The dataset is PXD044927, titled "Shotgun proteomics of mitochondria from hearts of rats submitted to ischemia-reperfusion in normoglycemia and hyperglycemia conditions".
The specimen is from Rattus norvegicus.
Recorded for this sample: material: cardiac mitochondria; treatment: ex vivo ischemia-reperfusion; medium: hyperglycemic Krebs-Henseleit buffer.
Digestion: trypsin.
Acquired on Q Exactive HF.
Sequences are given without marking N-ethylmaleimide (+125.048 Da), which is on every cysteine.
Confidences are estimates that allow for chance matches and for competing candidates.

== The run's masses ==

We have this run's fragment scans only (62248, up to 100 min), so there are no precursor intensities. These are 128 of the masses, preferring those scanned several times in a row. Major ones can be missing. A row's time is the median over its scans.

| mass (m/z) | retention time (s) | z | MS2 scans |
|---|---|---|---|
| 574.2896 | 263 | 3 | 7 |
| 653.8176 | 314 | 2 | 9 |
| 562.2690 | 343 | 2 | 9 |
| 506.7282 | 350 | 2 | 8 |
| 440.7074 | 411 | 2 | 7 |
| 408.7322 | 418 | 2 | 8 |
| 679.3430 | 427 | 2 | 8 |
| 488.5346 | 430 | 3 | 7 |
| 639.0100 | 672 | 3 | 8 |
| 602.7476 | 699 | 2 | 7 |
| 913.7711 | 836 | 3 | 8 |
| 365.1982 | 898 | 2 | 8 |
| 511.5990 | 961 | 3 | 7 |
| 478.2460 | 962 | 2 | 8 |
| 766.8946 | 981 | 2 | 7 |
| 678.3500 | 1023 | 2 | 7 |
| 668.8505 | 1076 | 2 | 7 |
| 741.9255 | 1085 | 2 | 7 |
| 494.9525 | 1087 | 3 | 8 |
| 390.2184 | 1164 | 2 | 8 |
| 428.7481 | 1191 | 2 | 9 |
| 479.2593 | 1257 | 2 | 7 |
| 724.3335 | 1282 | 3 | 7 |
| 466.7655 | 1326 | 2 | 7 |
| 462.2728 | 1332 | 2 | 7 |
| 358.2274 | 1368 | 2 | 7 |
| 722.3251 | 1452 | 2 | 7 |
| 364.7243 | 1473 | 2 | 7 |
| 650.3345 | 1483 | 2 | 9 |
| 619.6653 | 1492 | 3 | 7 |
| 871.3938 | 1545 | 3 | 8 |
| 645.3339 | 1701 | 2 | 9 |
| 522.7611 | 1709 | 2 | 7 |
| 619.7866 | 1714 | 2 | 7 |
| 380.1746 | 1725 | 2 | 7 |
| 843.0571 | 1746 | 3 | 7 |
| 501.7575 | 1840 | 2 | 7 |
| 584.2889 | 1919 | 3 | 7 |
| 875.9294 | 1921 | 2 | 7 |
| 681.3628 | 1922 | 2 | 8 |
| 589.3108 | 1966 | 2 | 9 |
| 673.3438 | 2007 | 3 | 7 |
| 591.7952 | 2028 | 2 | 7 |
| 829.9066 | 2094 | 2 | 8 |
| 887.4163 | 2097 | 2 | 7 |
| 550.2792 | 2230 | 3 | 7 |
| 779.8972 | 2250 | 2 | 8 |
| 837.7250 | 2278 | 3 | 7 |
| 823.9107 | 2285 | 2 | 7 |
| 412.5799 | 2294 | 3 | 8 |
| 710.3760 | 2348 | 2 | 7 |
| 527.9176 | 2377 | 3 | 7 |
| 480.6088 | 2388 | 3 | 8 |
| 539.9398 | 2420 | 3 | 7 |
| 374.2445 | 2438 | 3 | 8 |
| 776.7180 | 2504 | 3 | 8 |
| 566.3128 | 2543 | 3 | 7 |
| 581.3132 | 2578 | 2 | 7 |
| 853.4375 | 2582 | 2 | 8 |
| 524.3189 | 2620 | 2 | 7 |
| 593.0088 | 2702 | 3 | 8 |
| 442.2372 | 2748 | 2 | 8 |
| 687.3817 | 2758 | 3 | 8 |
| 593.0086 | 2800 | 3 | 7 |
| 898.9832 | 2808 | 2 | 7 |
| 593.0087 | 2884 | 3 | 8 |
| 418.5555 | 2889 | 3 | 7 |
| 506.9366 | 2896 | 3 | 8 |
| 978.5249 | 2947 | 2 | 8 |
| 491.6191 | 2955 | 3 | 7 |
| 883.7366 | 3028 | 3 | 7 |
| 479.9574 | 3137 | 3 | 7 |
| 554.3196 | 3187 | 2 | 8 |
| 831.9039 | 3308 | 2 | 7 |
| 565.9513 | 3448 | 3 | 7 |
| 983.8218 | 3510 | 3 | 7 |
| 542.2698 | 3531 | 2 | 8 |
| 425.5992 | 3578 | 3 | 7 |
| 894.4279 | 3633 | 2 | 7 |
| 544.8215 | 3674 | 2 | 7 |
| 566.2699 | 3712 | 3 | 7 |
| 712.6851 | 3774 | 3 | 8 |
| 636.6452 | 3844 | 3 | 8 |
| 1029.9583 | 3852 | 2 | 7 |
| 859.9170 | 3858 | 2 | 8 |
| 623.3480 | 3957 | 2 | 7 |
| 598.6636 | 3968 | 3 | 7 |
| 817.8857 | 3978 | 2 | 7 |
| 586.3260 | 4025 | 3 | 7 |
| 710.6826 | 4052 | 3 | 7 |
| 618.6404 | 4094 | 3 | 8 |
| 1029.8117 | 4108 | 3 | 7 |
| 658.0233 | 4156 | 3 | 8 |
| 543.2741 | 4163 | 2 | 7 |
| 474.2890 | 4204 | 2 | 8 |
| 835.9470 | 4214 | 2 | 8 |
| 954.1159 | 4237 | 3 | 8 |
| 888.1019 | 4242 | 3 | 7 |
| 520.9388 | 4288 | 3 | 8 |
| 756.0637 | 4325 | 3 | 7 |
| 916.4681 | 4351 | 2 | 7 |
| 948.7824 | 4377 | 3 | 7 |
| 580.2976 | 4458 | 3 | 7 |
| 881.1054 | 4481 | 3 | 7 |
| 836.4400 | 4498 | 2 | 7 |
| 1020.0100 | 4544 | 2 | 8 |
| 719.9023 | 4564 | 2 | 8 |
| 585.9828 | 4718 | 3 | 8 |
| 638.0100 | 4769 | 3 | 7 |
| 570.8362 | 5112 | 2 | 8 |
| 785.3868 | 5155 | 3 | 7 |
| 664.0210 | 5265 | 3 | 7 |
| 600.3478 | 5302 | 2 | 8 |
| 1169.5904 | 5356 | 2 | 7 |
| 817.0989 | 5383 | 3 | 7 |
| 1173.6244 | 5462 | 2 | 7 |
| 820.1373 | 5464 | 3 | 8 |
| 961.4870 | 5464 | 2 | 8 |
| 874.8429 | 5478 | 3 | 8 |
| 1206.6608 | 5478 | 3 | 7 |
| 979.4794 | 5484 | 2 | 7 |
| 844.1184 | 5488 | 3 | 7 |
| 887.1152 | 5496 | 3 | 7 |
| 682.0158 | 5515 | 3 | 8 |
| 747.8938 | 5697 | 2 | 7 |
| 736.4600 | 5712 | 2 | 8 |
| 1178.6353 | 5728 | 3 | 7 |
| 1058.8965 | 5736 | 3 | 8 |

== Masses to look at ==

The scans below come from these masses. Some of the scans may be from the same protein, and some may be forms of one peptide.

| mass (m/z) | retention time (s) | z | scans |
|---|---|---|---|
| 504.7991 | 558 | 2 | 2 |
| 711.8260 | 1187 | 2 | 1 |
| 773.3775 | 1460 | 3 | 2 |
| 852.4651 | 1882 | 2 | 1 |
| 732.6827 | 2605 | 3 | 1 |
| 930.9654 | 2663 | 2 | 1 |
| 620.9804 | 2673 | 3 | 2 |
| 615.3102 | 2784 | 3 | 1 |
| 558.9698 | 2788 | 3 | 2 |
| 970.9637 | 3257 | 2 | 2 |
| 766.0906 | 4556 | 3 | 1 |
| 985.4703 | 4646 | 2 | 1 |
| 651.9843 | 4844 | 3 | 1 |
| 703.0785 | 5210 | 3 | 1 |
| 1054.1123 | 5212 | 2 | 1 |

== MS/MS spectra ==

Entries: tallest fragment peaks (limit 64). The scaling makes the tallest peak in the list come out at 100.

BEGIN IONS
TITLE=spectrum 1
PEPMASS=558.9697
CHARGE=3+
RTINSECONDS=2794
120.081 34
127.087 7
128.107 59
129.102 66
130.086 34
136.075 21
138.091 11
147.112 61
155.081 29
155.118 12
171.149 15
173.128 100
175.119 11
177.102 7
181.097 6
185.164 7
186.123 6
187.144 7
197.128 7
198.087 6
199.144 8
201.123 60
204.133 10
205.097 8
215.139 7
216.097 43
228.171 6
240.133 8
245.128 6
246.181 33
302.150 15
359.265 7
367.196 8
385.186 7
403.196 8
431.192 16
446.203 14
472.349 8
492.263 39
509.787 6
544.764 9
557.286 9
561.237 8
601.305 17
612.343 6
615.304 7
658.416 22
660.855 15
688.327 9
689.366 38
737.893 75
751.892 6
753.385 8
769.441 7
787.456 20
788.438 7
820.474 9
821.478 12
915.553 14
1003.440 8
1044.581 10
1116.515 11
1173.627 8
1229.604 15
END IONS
Peptide: VTPGFEEKEGELLVK, confident, 99%
Source protein: Acyl-CoA synthetase family member 3 (Acsf3, D3ZUX7)
Fragment matches: imm F at 120.081 | internal PG-CO at 127.087 | y1-H2O at 129.102 | y1-NH3 at 130.086 | y1 at 147.112 | internal PG at 155.081 | a2 at 173.128 | internal GF-CO at 177.102 | b2 at 201.123 | internal GF at 205.097 | y2-H2O at 228.171 | y2 at 246.181 | internal PGF at 302.150 | y3 at 359.265 | internal TPGF at 403.196 | internal PGFE at 431.192 | y4 at 472.349 | y13(3+) at 492.263 | y6 at 658.416 | y11(2+) at 660.855 | internal PGFEEK at 688.327 | y12(2+) at 689.366 | y13(2+) at 737.893 | y7-H2O at 769.441 | y7 at 787.456 | y8 at 915.553 | y10 at 1173.627

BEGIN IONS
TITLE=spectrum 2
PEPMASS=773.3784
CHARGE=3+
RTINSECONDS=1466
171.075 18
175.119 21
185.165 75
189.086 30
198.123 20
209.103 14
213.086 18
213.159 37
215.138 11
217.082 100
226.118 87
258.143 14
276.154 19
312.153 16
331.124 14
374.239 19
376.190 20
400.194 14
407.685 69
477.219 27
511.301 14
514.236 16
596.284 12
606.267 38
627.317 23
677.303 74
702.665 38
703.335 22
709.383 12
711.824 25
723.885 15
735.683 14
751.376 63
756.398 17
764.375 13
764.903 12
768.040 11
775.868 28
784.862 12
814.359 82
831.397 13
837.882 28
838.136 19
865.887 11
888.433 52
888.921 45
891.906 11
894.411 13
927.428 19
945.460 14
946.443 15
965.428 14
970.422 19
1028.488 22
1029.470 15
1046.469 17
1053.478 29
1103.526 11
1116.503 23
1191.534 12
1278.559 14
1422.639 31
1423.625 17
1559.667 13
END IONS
Peptide: IVSENPQKGSSYTIHAEGNMR, confident, 99%
Source protein: Acyl-CoA synthetase family member 3 (Acsf3, D3ZUX7)
Fragment matches: y1 at 175.119 | a2 at 185.165 | internal SE-CO at 189.086 | internal PQ-CO at 198.123 | internal HA at 209.103 | b2 at 213.159 | internal TI at 215.138 | internal SE at 217.082 | internal PQ at 226.118 | internal SEN at 331.124 | y7(2+) at 407.685 | y4 at 477.219 | y10(2+) at 596.284 | y5 at 606.267 | y6 at 677.303 | y13(2+) at 711.824 | y20(3+) at 735.683 | y14(2+) at 775.868 | y7 at 814.359 | y15-NH3(2+) at 831.397 | y16(2+) at 888.433 | y8 at 927.428 | y17(2+) at 945.460 | y9 at 1028.488 | y19(2+) at 1053.478 | y10 at 1191.534 | y13 at 1422.639

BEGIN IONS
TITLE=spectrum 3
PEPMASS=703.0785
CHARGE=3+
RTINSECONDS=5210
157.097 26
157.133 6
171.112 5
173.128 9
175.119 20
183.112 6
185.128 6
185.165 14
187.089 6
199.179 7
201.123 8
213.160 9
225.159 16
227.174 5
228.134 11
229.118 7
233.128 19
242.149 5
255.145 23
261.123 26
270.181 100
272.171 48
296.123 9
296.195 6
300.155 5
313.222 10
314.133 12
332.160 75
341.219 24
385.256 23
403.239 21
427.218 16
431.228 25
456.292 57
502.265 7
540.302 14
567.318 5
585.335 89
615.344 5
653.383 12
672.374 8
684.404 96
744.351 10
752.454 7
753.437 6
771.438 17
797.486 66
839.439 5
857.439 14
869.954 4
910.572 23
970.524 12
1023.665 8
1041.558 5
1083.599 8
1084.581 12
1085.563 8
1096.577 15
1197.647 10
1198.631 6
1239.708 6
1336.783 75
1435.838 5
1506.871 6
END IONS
Peptide: GVLAPYAVPSELLLVEAIPR, confident, 99%
Source protein: Acyl-CoA synthetase family member 3 (Acsf3, D3ZUX7)
Fragment matches: b2 at 157.097 | internal LA-CO at 157.133 | internal AV at 171.112 | y1 at 175.119 | internal LA at 185.128 | internal VL-CO at 185.165 | internal LL-CO at 199.179 | internal VE-CO at 201.123 | internal VL at 213.160 | internal LL at 227.174 | internal VE at 229.118 | internal PY-CO at 233.128 | y2-NH3 at 255.145 | internal PY at 261.123 | b3 at 270.181 | y2 at 272.171 | internal PSE-H2O at 296.123 | internal VEA at 300.155 | a4 at 313.222 | internal PSE at 314.133 | internal APY at 332.160 | b4 at 341.219 | y3 at 385.256 | internal PSEL at 427.218 | internal PYAV at 431.228 | y4 at 456.292 | internal PSELL at 540.302 | y5 at 585.335 | internal PSELLL at 653.383 | b7 at 672.374 | y6 at 684.404 | b8 at 771.438 | y7 at 797.486 | y8 at 910.572 | b12 at 1197.647 | y12 at 1336.783 | y13 at 1435.838

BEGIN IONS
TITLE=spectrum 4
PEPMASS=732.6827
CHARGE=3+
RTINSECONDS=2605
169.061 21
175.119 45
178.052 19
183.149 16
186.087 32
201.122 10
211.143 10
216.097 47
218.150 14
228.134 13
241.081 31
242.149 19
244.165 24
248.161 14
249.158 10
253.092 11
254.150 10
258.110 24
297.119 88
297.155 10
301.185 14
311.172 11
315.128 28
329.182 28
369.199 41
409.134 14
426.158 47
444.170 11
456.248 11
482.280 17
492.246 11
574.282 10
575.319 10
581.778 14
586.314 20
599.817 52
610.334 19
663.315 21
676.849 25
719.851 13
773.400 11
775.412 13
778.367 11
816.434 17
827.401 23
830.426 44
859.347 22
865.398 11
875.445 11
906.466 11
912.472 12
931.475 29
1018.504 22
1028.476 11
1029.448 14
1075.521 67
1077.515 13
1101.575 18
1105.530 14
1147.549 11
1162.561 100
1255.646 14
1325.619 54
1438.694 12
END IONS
Peptide: EGQEVSGALYSGSTGYQIGHR, confident, 99%
Source protein: Protein FAM234A (Fam234a, Q5M7W6)
Fragment matches: b2-H2O at 169.061 | y1 at 175.119 | internal GQ at 186.087 | internal SGA at 216.097 | internal QI at 242.149 | b3-H2O at 297.119 | b3 at 315.128 | internal SGAL at 329.182 | y3 at 369.199 | b4-H2O at 426.158 | b4 at 444.170 | y4 at 482.280 | y11(2+) at 581.778 | y5 at 610.334 | y12(2+) at 663.315 | y13(2+) at 719.851 | y6 at 773.400 | y16(2+) at 827.401 | y7 at 830.426 | y8 at 931.475 | y9 at 1018.504 | y10 at 1075.521 | y11 at 1162.561 | y12 at 1325.619 | y13 at 1438.694

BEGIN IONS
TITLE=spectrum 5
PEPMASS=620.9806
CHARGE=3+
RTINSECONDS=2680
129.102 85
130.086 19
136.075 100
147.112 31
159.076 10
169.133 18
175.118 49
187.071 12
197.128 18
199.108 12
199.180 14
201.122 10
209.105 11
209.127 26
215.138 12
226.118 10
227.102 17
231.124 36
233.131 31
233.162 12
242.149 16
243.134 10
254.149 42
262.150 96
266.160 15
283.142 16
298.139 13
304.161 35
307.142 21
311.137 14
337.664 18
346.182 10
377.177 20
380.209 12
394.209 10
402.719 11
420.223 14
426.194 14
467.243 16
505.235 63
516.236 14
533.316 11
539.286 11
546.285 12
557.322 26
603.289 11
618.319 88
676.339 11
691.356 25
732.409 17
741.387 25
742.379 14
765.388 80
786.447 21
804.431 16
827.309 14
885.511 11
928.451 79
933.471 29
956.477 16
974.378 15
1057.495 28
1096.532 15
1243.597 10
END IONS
Peptide: KHPEAQLEYFIQDSR, confident, 99%
Source protein: Acyl-CoA synthetase family member 3 (Acsf3, D3ZUX7)
Fragment matches: imm Y at 136.075 | y1 at 175.118 | internal PE-CO at 199.108 | internal LE-CO at 215.138 | internal PE at 227.102 | internal QL at 242.149 | internal LE at 243.134 | y2 at 262.150 | b2 at 266.160 | internal YF-CO at 283.142 | internal PEA at 298.139 | internal YF at 311.137 | b6-NH3(2+) at 337.664 | b6(2+) at 346.182 | y3 at 377.177 | b7-NH3(2+) at 394.209 | b7(2+) at 402.719 | internal PEAQ at 426.194 | b8(2+) at 467.243 | y4 at 505.235 | y5 at 618.319 | y11-H2O(2+) at 676.339 | b6 at 691.356 | y6 at 765.388 | b7 at 804.431 | y7 at 928.451 | b8 at 933.471 | y8 at 1057.495 | b9 at 1096.532 | b10 at 1243.597

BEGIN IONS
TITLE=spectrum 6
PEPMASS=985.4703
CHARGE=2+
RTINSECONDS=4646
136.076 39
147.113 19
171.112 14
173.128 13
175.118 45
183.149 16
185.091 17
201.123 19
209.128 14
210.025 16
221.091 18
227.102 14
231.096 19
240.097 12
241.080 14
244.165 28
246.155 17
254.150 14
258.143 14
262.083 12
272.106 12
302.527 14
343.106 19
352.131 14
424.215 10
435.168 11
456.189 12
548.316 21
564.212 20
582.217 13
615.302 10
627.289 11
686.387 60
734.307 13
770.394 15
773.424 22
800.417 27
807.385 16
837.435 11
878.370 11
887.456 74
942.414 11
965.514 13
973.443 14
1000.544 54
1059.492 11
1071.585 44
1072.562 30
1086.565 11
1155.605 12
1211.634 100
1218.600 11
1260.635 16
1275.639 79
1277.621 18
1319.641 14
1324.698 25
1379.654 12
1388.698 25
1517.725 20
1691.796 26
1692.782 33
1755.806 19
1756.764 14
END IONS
Peptide: YGMTEIGM(+15.99)ALSNPLTEAR, confident, 99%
Source protein: Acyl-CoA synthetase family member 3 (Acsf3, D3ZUX7)
Fragment matches: imm Y at 136.076 | internal IG at 171.112 | internal LS-CO at 173.128 | y1 at 175.118 | internal LS at 201.123 | b2 at 221.091 | internal TE at 231.096 | y2 at 246.155 | b3 at 352.131 | b4-H2O at 435.168 | b5-H2O at 564.212 | b5 at 582.217 | y6 at 686.387 | b7-H2O at 734.307 | y7 at 800.417 | y8 at 887.456 | y9 at 1000.544 | y10 at 1071.585 | y12-CH4SO at 1211.634 | y11 at 1218.600 | y12 at 1275.639 | y13 at 1388.698

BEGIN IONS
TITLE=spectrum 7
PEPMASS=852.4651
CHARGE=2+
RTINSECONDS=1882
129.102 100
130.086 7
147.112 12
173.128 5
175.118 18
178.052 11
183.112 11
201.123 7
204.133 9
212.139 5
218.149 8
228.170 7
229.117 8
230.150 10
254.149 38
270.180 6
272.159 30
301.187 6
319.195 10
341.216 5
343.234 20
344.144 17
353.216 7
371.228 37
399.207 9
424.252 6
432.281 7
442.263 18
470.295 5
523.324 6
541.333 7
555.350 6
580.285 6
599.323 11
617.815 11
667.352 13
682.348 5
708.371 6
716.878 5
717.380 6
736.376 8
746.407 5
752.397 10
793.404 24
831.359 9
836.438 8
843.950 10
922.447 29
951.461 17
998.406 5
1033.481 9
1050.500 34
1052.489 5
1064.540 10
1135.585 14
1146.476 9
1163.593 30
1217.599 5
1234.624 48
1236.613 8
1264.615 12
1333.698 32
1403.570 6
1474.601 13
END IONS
Peptide: VTAVVALQEGHSLSHR, confident, 99%
Source protein: Acyl-CoA synthetase family member 3 (Acsf3, D3ZUX7)
Fragment matches: a2 at 173.128 | y1 at 175.118 | b2-H2O at 183.112 | b2 at 201.123 | b3-H2O at 254.149 | internal AVV at 270.180 | b3 at 272.159 | internal AVVA at 341.216 | a4 at 343.234 | b4-H2O at 353.216 | b4 at 371.228 | y3 at 399.207 | b5 at 470.295 | b6-H2O at 523.324 | b6 at 541.333 | y5 at 599.323 | y11(2+) at 617.815 | y12(2+) at 667.352 | y13-NH3(2+) at 708.371 | y13(2+) at 716.878 | y13(2+) isotope at 717.380 | y6 at 736.376 | y14(2+) at 752.397 | y7 at 793.404 | precursor-NH3(2+) at 843.950 | y8 at 922.447 | y9-NH3 at 1033.481 | y9 at 1050.500 | y10 at 1163.593 | y11-NH3 at 1217.599 | y11 at 1234.624 | y12 at 1333.698

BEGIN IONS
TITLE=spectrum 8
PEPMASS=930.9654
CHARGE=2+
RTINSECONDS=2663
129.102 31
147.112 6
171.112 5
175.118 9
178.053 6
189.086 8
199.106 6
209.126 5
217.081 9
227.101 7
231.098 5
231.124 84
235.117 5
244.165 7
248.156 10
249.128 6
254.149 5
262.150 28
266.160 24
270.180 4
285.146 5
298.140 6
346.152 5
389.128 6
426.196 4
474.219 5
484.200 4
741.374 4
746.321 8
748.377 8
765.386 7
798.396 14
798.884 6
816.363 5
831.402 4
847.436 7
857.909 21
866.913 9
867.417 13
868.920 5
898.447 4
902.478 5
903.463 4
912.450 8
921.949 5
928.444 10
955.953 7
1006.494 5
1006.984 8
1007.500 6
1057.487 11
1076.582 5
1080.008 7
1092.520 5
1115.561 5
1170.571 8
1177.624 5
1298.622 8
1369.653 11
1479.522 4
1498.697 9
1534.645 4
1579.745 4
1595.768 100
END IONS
Same neutral mass as scan 5, in a different charge state and at about the same time. Recurring here: scan 5's b2, y1, y2, y6, y7 and y8.
Peptide: KHPEAQLEYFIQDSR, confident, 99%
Source protein: Acyl-CoA synthetase family member 3 (Acsf3, D3ZUX7)
Fragment matches: y1 at 175.118 | internal PE-CO at 199.106 | internal PE at 227.101 | internal HP at 235.117 | y2 at 262.150 | b2 at 266.160 | internal PEA at 298.140 | internal PEAQ at 426.196 | y6 at 765.386 | y13(2+) at 798.396 | y14-H2O(2+) at 857.909 | y14(2+) at 866.913 | y14(2+) isotope at 867.417 | precursor-H2O(2+) at 921.949 | y7 at 928.444 | y8 at 1057.487 | y9 at 1170.571 | y10 at 1298.622 | y11 at 1369.653 | y12 at 1498.697 | y13 at 1595.768

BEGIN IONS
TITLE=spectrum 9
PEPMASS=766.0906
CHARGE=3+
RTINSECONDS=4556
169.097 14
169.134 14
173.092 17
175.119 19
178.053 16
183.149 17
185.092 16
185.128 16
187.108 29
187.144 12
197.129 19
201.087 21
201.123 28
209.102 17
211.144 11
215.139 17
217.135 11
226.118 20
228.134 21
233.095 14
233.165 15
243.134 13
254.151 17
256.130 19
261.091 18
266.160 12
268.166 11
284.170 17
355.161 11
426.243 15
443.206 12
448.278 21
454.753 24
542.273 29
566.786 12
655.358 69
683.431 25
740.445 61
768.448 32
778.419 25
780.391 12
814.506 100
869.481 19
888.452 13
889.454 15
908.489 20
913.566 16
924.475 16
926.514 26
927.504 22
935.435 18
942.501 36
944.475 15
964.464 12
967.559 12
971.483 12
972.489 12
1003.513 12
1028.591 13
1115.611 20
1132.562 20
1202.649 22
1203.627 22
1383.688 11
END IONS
Peptide: HAAYVLLTGPASSDVPGLVSLTK, confident, 99%
Source protein: Protein FAM234A (Fam234a, Q5M7W6)
Fragment matches: b2 at 209.102 | internal GPA at 226.118 | internal VPG at 254.151 | internal TGP at 256.130 | internal PGL at 268.166 | b8-H2O(2+) at 426.243 | b4 at 443.206 | y4 at 448.278 | b9-H2O(2+) at 454.753 | b5 at 542.273 | b6 at 655.358 | a7 at 740.445 | b7 at 768.448 | y8 at 814.506 | b8 at 869.481 | b9-H2O at 908.489 | y9 at 913.566 | b9 at 926.514 | y10 at 1028.591 | y11 at 1115.611 | y12 at 1202.649 | b14 at 1383.688

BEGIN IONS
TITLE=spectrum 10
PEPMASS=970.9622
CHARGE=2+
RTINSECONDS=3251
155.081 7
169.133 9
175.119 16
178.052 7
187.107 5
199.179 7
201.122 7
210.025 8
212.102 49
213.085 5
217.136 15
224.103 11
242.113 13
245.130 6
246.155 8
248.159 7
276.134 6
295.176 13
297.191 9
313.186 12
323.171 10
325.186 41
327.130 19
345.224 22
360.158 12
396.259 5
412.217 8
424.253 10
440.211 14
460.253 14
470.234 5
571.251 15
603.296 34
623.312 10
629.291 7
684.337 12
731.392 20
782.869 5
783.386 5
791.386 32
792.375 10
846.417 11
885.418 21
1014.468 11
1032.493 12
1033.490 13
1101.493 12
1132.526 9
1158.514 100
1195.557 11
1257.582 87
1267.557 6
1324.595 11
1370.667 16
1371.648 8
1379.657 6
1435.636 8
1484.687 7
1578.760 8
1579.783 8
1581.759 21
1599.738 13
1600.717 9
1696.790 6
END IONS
Peptide: GPSVFQEYWDKPEETK as its M+1 isotope, confident, 99%
Source protein: Acyl-CoA synthetase family member 3 (Acsf3, D3ZUX7)
Fragment matches: b2 at 155.081 | b3-H2O at 224.103 | b3 at 242.113 | y2 at 248.159 | b4-H2O at 323.171 | b5-H2O at 470.234 | y5 at 603.296 | y6 at 731.392 | y7 at 846.417 | y8 at 1032.493 | y8 isotope at 1033.490 | y9 at 1195.557 | y10 at 1324.595 | y11-NH3 at 1435.636 | y12 at 1599.738

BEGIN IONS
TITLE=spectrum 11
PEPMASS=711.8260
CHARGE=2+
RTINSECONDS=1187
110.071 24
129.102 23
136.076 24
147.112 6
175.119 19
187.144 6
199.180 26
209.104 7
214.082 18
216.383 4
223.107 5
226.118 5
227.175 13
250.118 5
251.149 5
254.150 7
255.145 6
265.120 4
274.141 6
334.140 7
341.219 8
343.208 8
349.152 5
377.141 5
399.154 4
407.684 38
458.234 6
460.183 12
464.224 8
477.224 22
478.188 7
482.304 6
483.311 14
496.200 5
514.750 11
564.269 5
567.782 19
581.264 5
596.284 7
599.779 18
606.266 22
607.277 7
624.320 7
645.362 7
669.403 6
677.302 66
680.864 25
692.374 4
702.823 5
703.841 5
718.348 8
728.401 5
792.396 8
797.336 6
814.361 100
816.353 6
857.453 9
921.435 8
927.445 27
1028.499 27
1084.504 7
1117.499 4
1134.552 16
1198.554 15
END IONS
Relative to scan 2, the neutral mass is about 895.48 Da lighter. The peaks in common include scan 2's y4, y5, y6, y7, y7(2+), y8, y9 and y10(2+).
Peptide: GSSYTIHAEGNMR, confident, 99%
Source protein: Acyl-CoA synthetase family member 3 (Acsf3, D3ZUX7)
Fragment matches: imm H at 110.071 | imm Y at 136.076 | y1 at 175.119 | internal HA at 209.104 | b3-H2O at 214.082 | internal IH at 251.149 | internal YT at 265.120 | b4-H2O at 377.141 | y7(2+) at 407.684 | y8(2+) at 464.224 | y4 at 477.224 | b5-H2O at 478.188 | b5 at 496.200 | y9(2+) at 514.750 | y10(2+) at 596.284 | y5 at 606.266 | y6 at 677.302 | precursor-H2O(2+) at 702.823 | y7-NH3 at 797.336 | y7 at 814.361 | y8 at 927.445 | y9 at 1028.499 | b11 at 1117.499

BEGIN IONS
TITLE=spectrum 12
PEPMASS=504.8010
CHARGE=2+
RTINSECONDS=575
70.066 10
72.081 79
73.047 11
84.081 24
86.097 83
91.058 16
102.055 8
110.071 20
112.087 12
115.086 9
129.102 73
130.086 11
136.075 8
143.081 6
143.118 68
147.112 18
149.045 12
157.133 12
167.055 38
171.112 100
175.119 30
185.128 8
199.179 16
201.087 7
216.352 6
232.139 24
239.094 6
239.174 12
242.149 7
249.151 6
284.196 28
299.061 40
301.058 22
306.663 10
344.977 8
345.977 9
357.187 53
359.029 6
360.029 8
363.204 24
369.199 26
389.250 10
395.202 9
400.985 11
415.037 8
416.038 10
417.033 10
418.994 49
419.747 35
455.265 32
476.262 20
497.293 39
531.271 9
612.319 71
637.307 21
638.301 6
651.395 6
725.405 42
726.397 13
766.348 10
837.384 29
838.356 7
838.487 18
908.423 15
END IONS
Peptide: VALIDKHGR, confident, 99%
Source protein: Acyl-CoA synthetase family member 3 (Acsf3, D3ZUX7)
Fragment matches: imm V at 72.081 | imm K-NH3 at 84.081 | imm L/I at 86.097 | imm H at 110.071 | imm R-NH3 at 112.087 | a2 at 143.118 | internal AL-CO at 157.133 | b2 at 171.112 | y1 at 175.119 | internal AL at 185.128 | y2 at 232.139 | y4(2+) at 249.151 | b3 at 284.196 | y5(2+) at 306.663 | y6(2+) at 363.204 | y3 at 369.199 | y7(2+) at 419.747 | y8(2+) at 455.265 | y4 at 497.293 | y5 at 612.319 | y6 at 725.405 | y7 at 838.487
Likely co-fragmented peptide: VAAENQYGR (2+, m/z 504.25): b3 at 242.149 | y3 at 395.202 | y5 at 637.307 | y6 at 766.348 | y7 at 837.384 | y8 at 908.423

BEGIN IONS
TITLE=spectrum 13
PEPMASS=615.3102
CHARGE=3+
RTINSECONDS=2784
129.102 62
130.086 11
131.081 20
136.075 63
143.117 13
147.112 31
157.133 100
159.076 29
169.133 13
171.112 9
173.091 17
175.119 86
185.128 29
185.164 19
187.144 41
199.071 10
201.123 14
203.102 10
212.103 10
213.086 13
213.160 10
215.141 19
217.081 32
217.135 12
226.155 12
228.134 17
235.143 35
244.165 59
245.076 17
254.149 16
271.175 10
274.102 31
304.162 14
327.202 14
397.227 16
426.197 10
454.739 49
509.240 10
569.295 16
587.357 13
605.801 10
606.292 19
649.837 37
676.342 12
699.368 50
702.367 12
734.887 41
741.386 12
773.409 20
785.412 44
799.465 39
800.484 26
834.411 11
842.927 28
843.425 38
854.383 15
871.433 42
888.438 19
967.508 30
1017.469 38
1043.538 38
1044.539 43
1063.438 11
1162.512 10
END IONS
Peptide: TGDTAVFKDDRYWIR as its M+1 isotope, confident, 99%
Source protein: Acyl-CoA synthetase family member 3 (Acsf3, D3ZUX7)
Fragment matches: a2 at 131.081 | imm Y at 136.075 | b2 at 159.076 | y1 at 175.119 | y2-NH3 at 271.175 | b3 at 274.102 | y5(2+) at 397.227 | y6(2+) at 454.739 | y9(2+) at 649.837 | y10(2+) at 699.368 | y11(2+) at 734.887 | y12(2+) at 785.412 | y13-NH3(2+) at 834.411 | y13(2+) at 842.927 | y13(2+) isotope at 843.425 | y14(2+) at 871.433

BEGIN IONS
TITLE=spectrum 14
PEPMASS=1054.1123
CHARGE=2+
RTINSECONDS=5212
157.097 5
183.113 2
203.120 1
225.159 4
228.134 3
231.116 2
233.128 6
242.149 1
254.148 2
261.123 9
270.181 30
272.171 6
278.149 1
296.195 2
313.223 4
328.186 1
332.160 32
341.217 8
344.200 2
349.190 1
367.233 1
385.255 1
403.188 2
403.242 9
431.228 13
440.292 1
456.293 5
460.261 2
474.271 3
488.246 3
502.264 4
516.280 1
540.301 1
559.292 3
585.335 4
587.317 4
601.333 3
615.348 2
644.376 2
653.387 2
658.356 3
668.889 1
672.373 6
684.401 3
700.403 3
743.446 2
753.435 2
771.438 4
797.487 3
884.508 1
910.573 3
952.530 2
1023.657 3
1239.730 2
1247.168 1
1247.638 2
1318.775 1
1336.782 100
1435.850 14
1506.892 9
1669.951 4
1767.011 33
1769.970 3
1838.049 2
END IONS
Same neutral mass as scan 3, at another charge and at about the same time. The peaks in common include scan 3's y3, y4, y5, y6, y7, y8, y12 and y13.
Peptide: GVLAPYAVPSELLLVEAIPR, confident, 99%
Source protein: Acyl-CoA synthetase family member 3 (Acsf3, D3ZUX7)
Fragment matches: b2 at 157.097 | internal PY-CO at 233.128 | internal PY at 261.123 | b3 at 270.181 | y2 at 272.171 | a4 at 313.223 | internal APY at 332.160 | b4 at 341.217 | y3 at 385.255 | internal PYAV at 431.228 | y4 at 456.293 | internal PSELL at 540.301 | y5 at 585.335 | b6 at 601.333 | a7 at 644.376 | internal PSELLL at 653.387 | y12(2+) at 668.889 | b7 at 672.373 | y6 at 684.401 | a8 at 743.446 | b8-H2O at 753.435 | b8 at 771.438 | y7 at 797.487 | y8 at 910.573 | y9 at 1023.657 | y11 at 1239.730 | y12-H2O at 1318.775 | y12 at 1336.782 | y13 at 1435.850 | y14 at 1506.892 | y15 at 1669.951 | y16 at 1767.011 | y17 at 1838.049

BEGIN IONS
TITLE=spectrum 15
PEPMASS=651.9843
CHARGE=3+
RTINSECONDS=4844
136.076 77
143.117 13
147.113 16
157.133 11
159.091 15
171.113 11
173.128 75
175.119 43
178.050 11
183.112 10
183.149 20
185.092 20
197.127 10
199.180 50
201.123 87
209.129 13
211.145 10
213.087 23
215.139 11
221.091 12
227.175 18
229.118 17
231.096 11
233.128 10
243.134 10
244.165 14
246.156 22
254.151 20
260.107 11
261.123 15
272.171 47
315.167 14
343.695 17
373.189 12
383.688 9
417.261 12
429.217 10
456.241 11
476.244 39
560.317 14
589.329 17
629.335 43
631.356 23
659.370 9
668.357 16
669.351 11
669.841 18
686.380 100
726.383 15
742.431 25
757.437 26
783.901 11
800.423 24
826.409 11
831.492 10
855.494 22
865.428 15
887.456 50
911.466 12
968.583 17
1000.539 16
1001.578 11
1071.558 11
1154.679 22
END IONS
Compared with scan 6, the neutral mass is about 15.99 Da lighter. Recurring here: that scan's b2, y1, y2, y6, y7, y8 and y9.
Peptide: YGMTEIGMALSNPLTEAR, confident, 99%
Source protein: Acyl-CoA synthetase family member 3 (Acsf3, D3ZUX7)
Fragment matches: imm Y at 136.076 | y1 at 175.119 | b2 at 221.091 | y2 at 246.156 | internal GMA at 260.107 | internal LSN at 315.167 | y6(2+) at 343.695 | internal IGMA at 373.189 | y4 at 476.244 | y5 at 589.329 | y6-NH3 at 669.351 | y6 at 686.380 | y7 at 800.423 | y8 at 887.456 | y9 at 1000.539

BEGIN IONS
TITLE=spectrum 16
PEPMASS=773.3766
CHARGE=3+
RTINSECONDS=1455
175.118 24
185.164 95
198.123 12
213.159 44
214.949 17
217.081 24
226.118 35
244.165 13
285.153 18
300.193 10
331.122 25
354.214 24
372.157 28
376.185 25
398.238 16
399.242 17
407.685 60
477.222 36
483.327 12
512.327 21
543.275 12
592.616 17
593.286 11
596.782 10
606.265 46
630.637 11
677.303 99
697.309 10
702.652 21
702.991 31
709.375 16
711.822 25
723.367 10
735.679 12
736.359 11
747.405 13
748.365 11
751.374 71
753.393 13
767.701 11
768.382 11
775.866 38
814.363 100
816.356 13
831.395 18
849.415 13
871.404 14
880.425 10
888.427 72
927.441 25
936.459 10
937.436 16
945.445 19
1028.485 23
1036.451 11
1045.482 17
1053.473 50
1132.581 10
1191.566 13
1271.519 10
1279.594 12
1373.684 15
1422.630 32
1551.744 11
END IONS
Same precursor as scan 2 and at about the same time. Shared peaks include that scan's y9, y13, y13(2+), y14(2+), y16(2+), y17(2+), y19(2+) and y20(3+).
Peptide: IVSENPQKGSSYTIHAEGNMR, confident, 99%
Source protein: Acyl-CoA synthetase family member 3 (Acsf3, D3ZUX7)
Fragment matches: y1 at 175.118 | a2 at 185.164 | internal PQ-CO at 198.123 | b2 at 213.159 | internal SE at 217.081 | internal PQ at 226.118 | b3 at 300.193 | internal SEN at 331.122 | internal PQK at 354.214 | y7(2+) at 407.685 | y4 at 477.222 | b5 at 543.275 | y5 at 606.265 | y6 at 677.303 | y13(2+) at 711.822 | y20(3+) at 735.679 | b7-NH3 at 751.374 | precursor-NH3(3+) at 767.701 | b7 at 768.382 | y14(2+) at 775.866 | y7 at 814.363 | y15-NH3(2+) at 831.395 | y16(2+) at 888.427 | y8 at 927.441 | y17-H2O(2+) at 936.459 | y17(2+) at 945.445 | y9 at 1028.485 | y19(2+) at 1053.473 | y10 at 1191.566 | b13-H2O at 1373.684 | y13 at 1422.630

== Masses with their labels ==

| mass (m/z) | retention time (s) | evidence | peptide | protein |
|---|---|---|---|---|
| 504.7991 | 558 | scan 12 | VALIDKHGR | Acsf3 |
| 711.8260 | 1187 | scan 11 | GSSYTIHAEGNMR | Acsf3 |
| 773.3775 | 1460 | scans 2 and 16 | IVSENPQKGSSYTIHAEGNMR | Acsf3 |
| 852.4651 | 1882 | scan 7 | VTAVVALQEGHSLSHR | Acsf3 |
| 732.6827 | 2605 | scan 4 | EGQEVSGALYSGSTGYQIGHR | Fam234a |
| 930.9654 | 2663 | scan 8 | KHPEAQLEYFIQDSR | Acsf3 |
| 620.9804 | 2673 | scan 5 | KHPEAQLEYFIQDSR | Acsf3 |
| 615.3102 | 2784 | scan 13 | TGDTAVFKDDRYWIR as its M+1 isotope | Acsf3 |
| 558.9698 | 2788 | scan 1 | VTPGFEEKEGELLVK | Acsf3 |
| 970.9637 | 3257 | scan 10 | GPSVFQEYWDKPEETK as its M+1 isotope | Acsf3 |
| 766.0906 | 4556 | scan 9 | HAAYVLLTGPASSDVPGLVSLTK | Fam234a |
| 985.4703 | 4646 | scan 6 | YGMTEIGM(+15.99)ALSNPLTEAR | Acsf3 |
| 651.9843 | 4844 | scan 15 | YGMTEIGMALSNPLTEAR | Acsf3 |
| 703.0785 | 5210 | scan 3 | GVLAPYAVPSELLLVEAIPR | Acsf3 |
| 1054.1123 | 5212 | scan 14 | GVLAPYAVPSELLLVEAIPR | Acsf3 |

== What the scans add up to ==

- Scans 1, 2, 3, 5, 6, 7, 8, 10, 11, 12, 13, 14, 15 and 16: 10 peptides of Acyl-CoA synthetase family member 3 (Acsf3, D3ZUX7). These scans cover residues 140-148, 211-225, 438-455, 471-491, 495-525, 536-550, 597-612 and 620-639 of its 666 residues.
- Scans 4 and 9: 2 peptides of Protein FAM234A (Fam234a, Q5M7W6). These scans cover residues 233-253 and 491-513 of its 552 residues.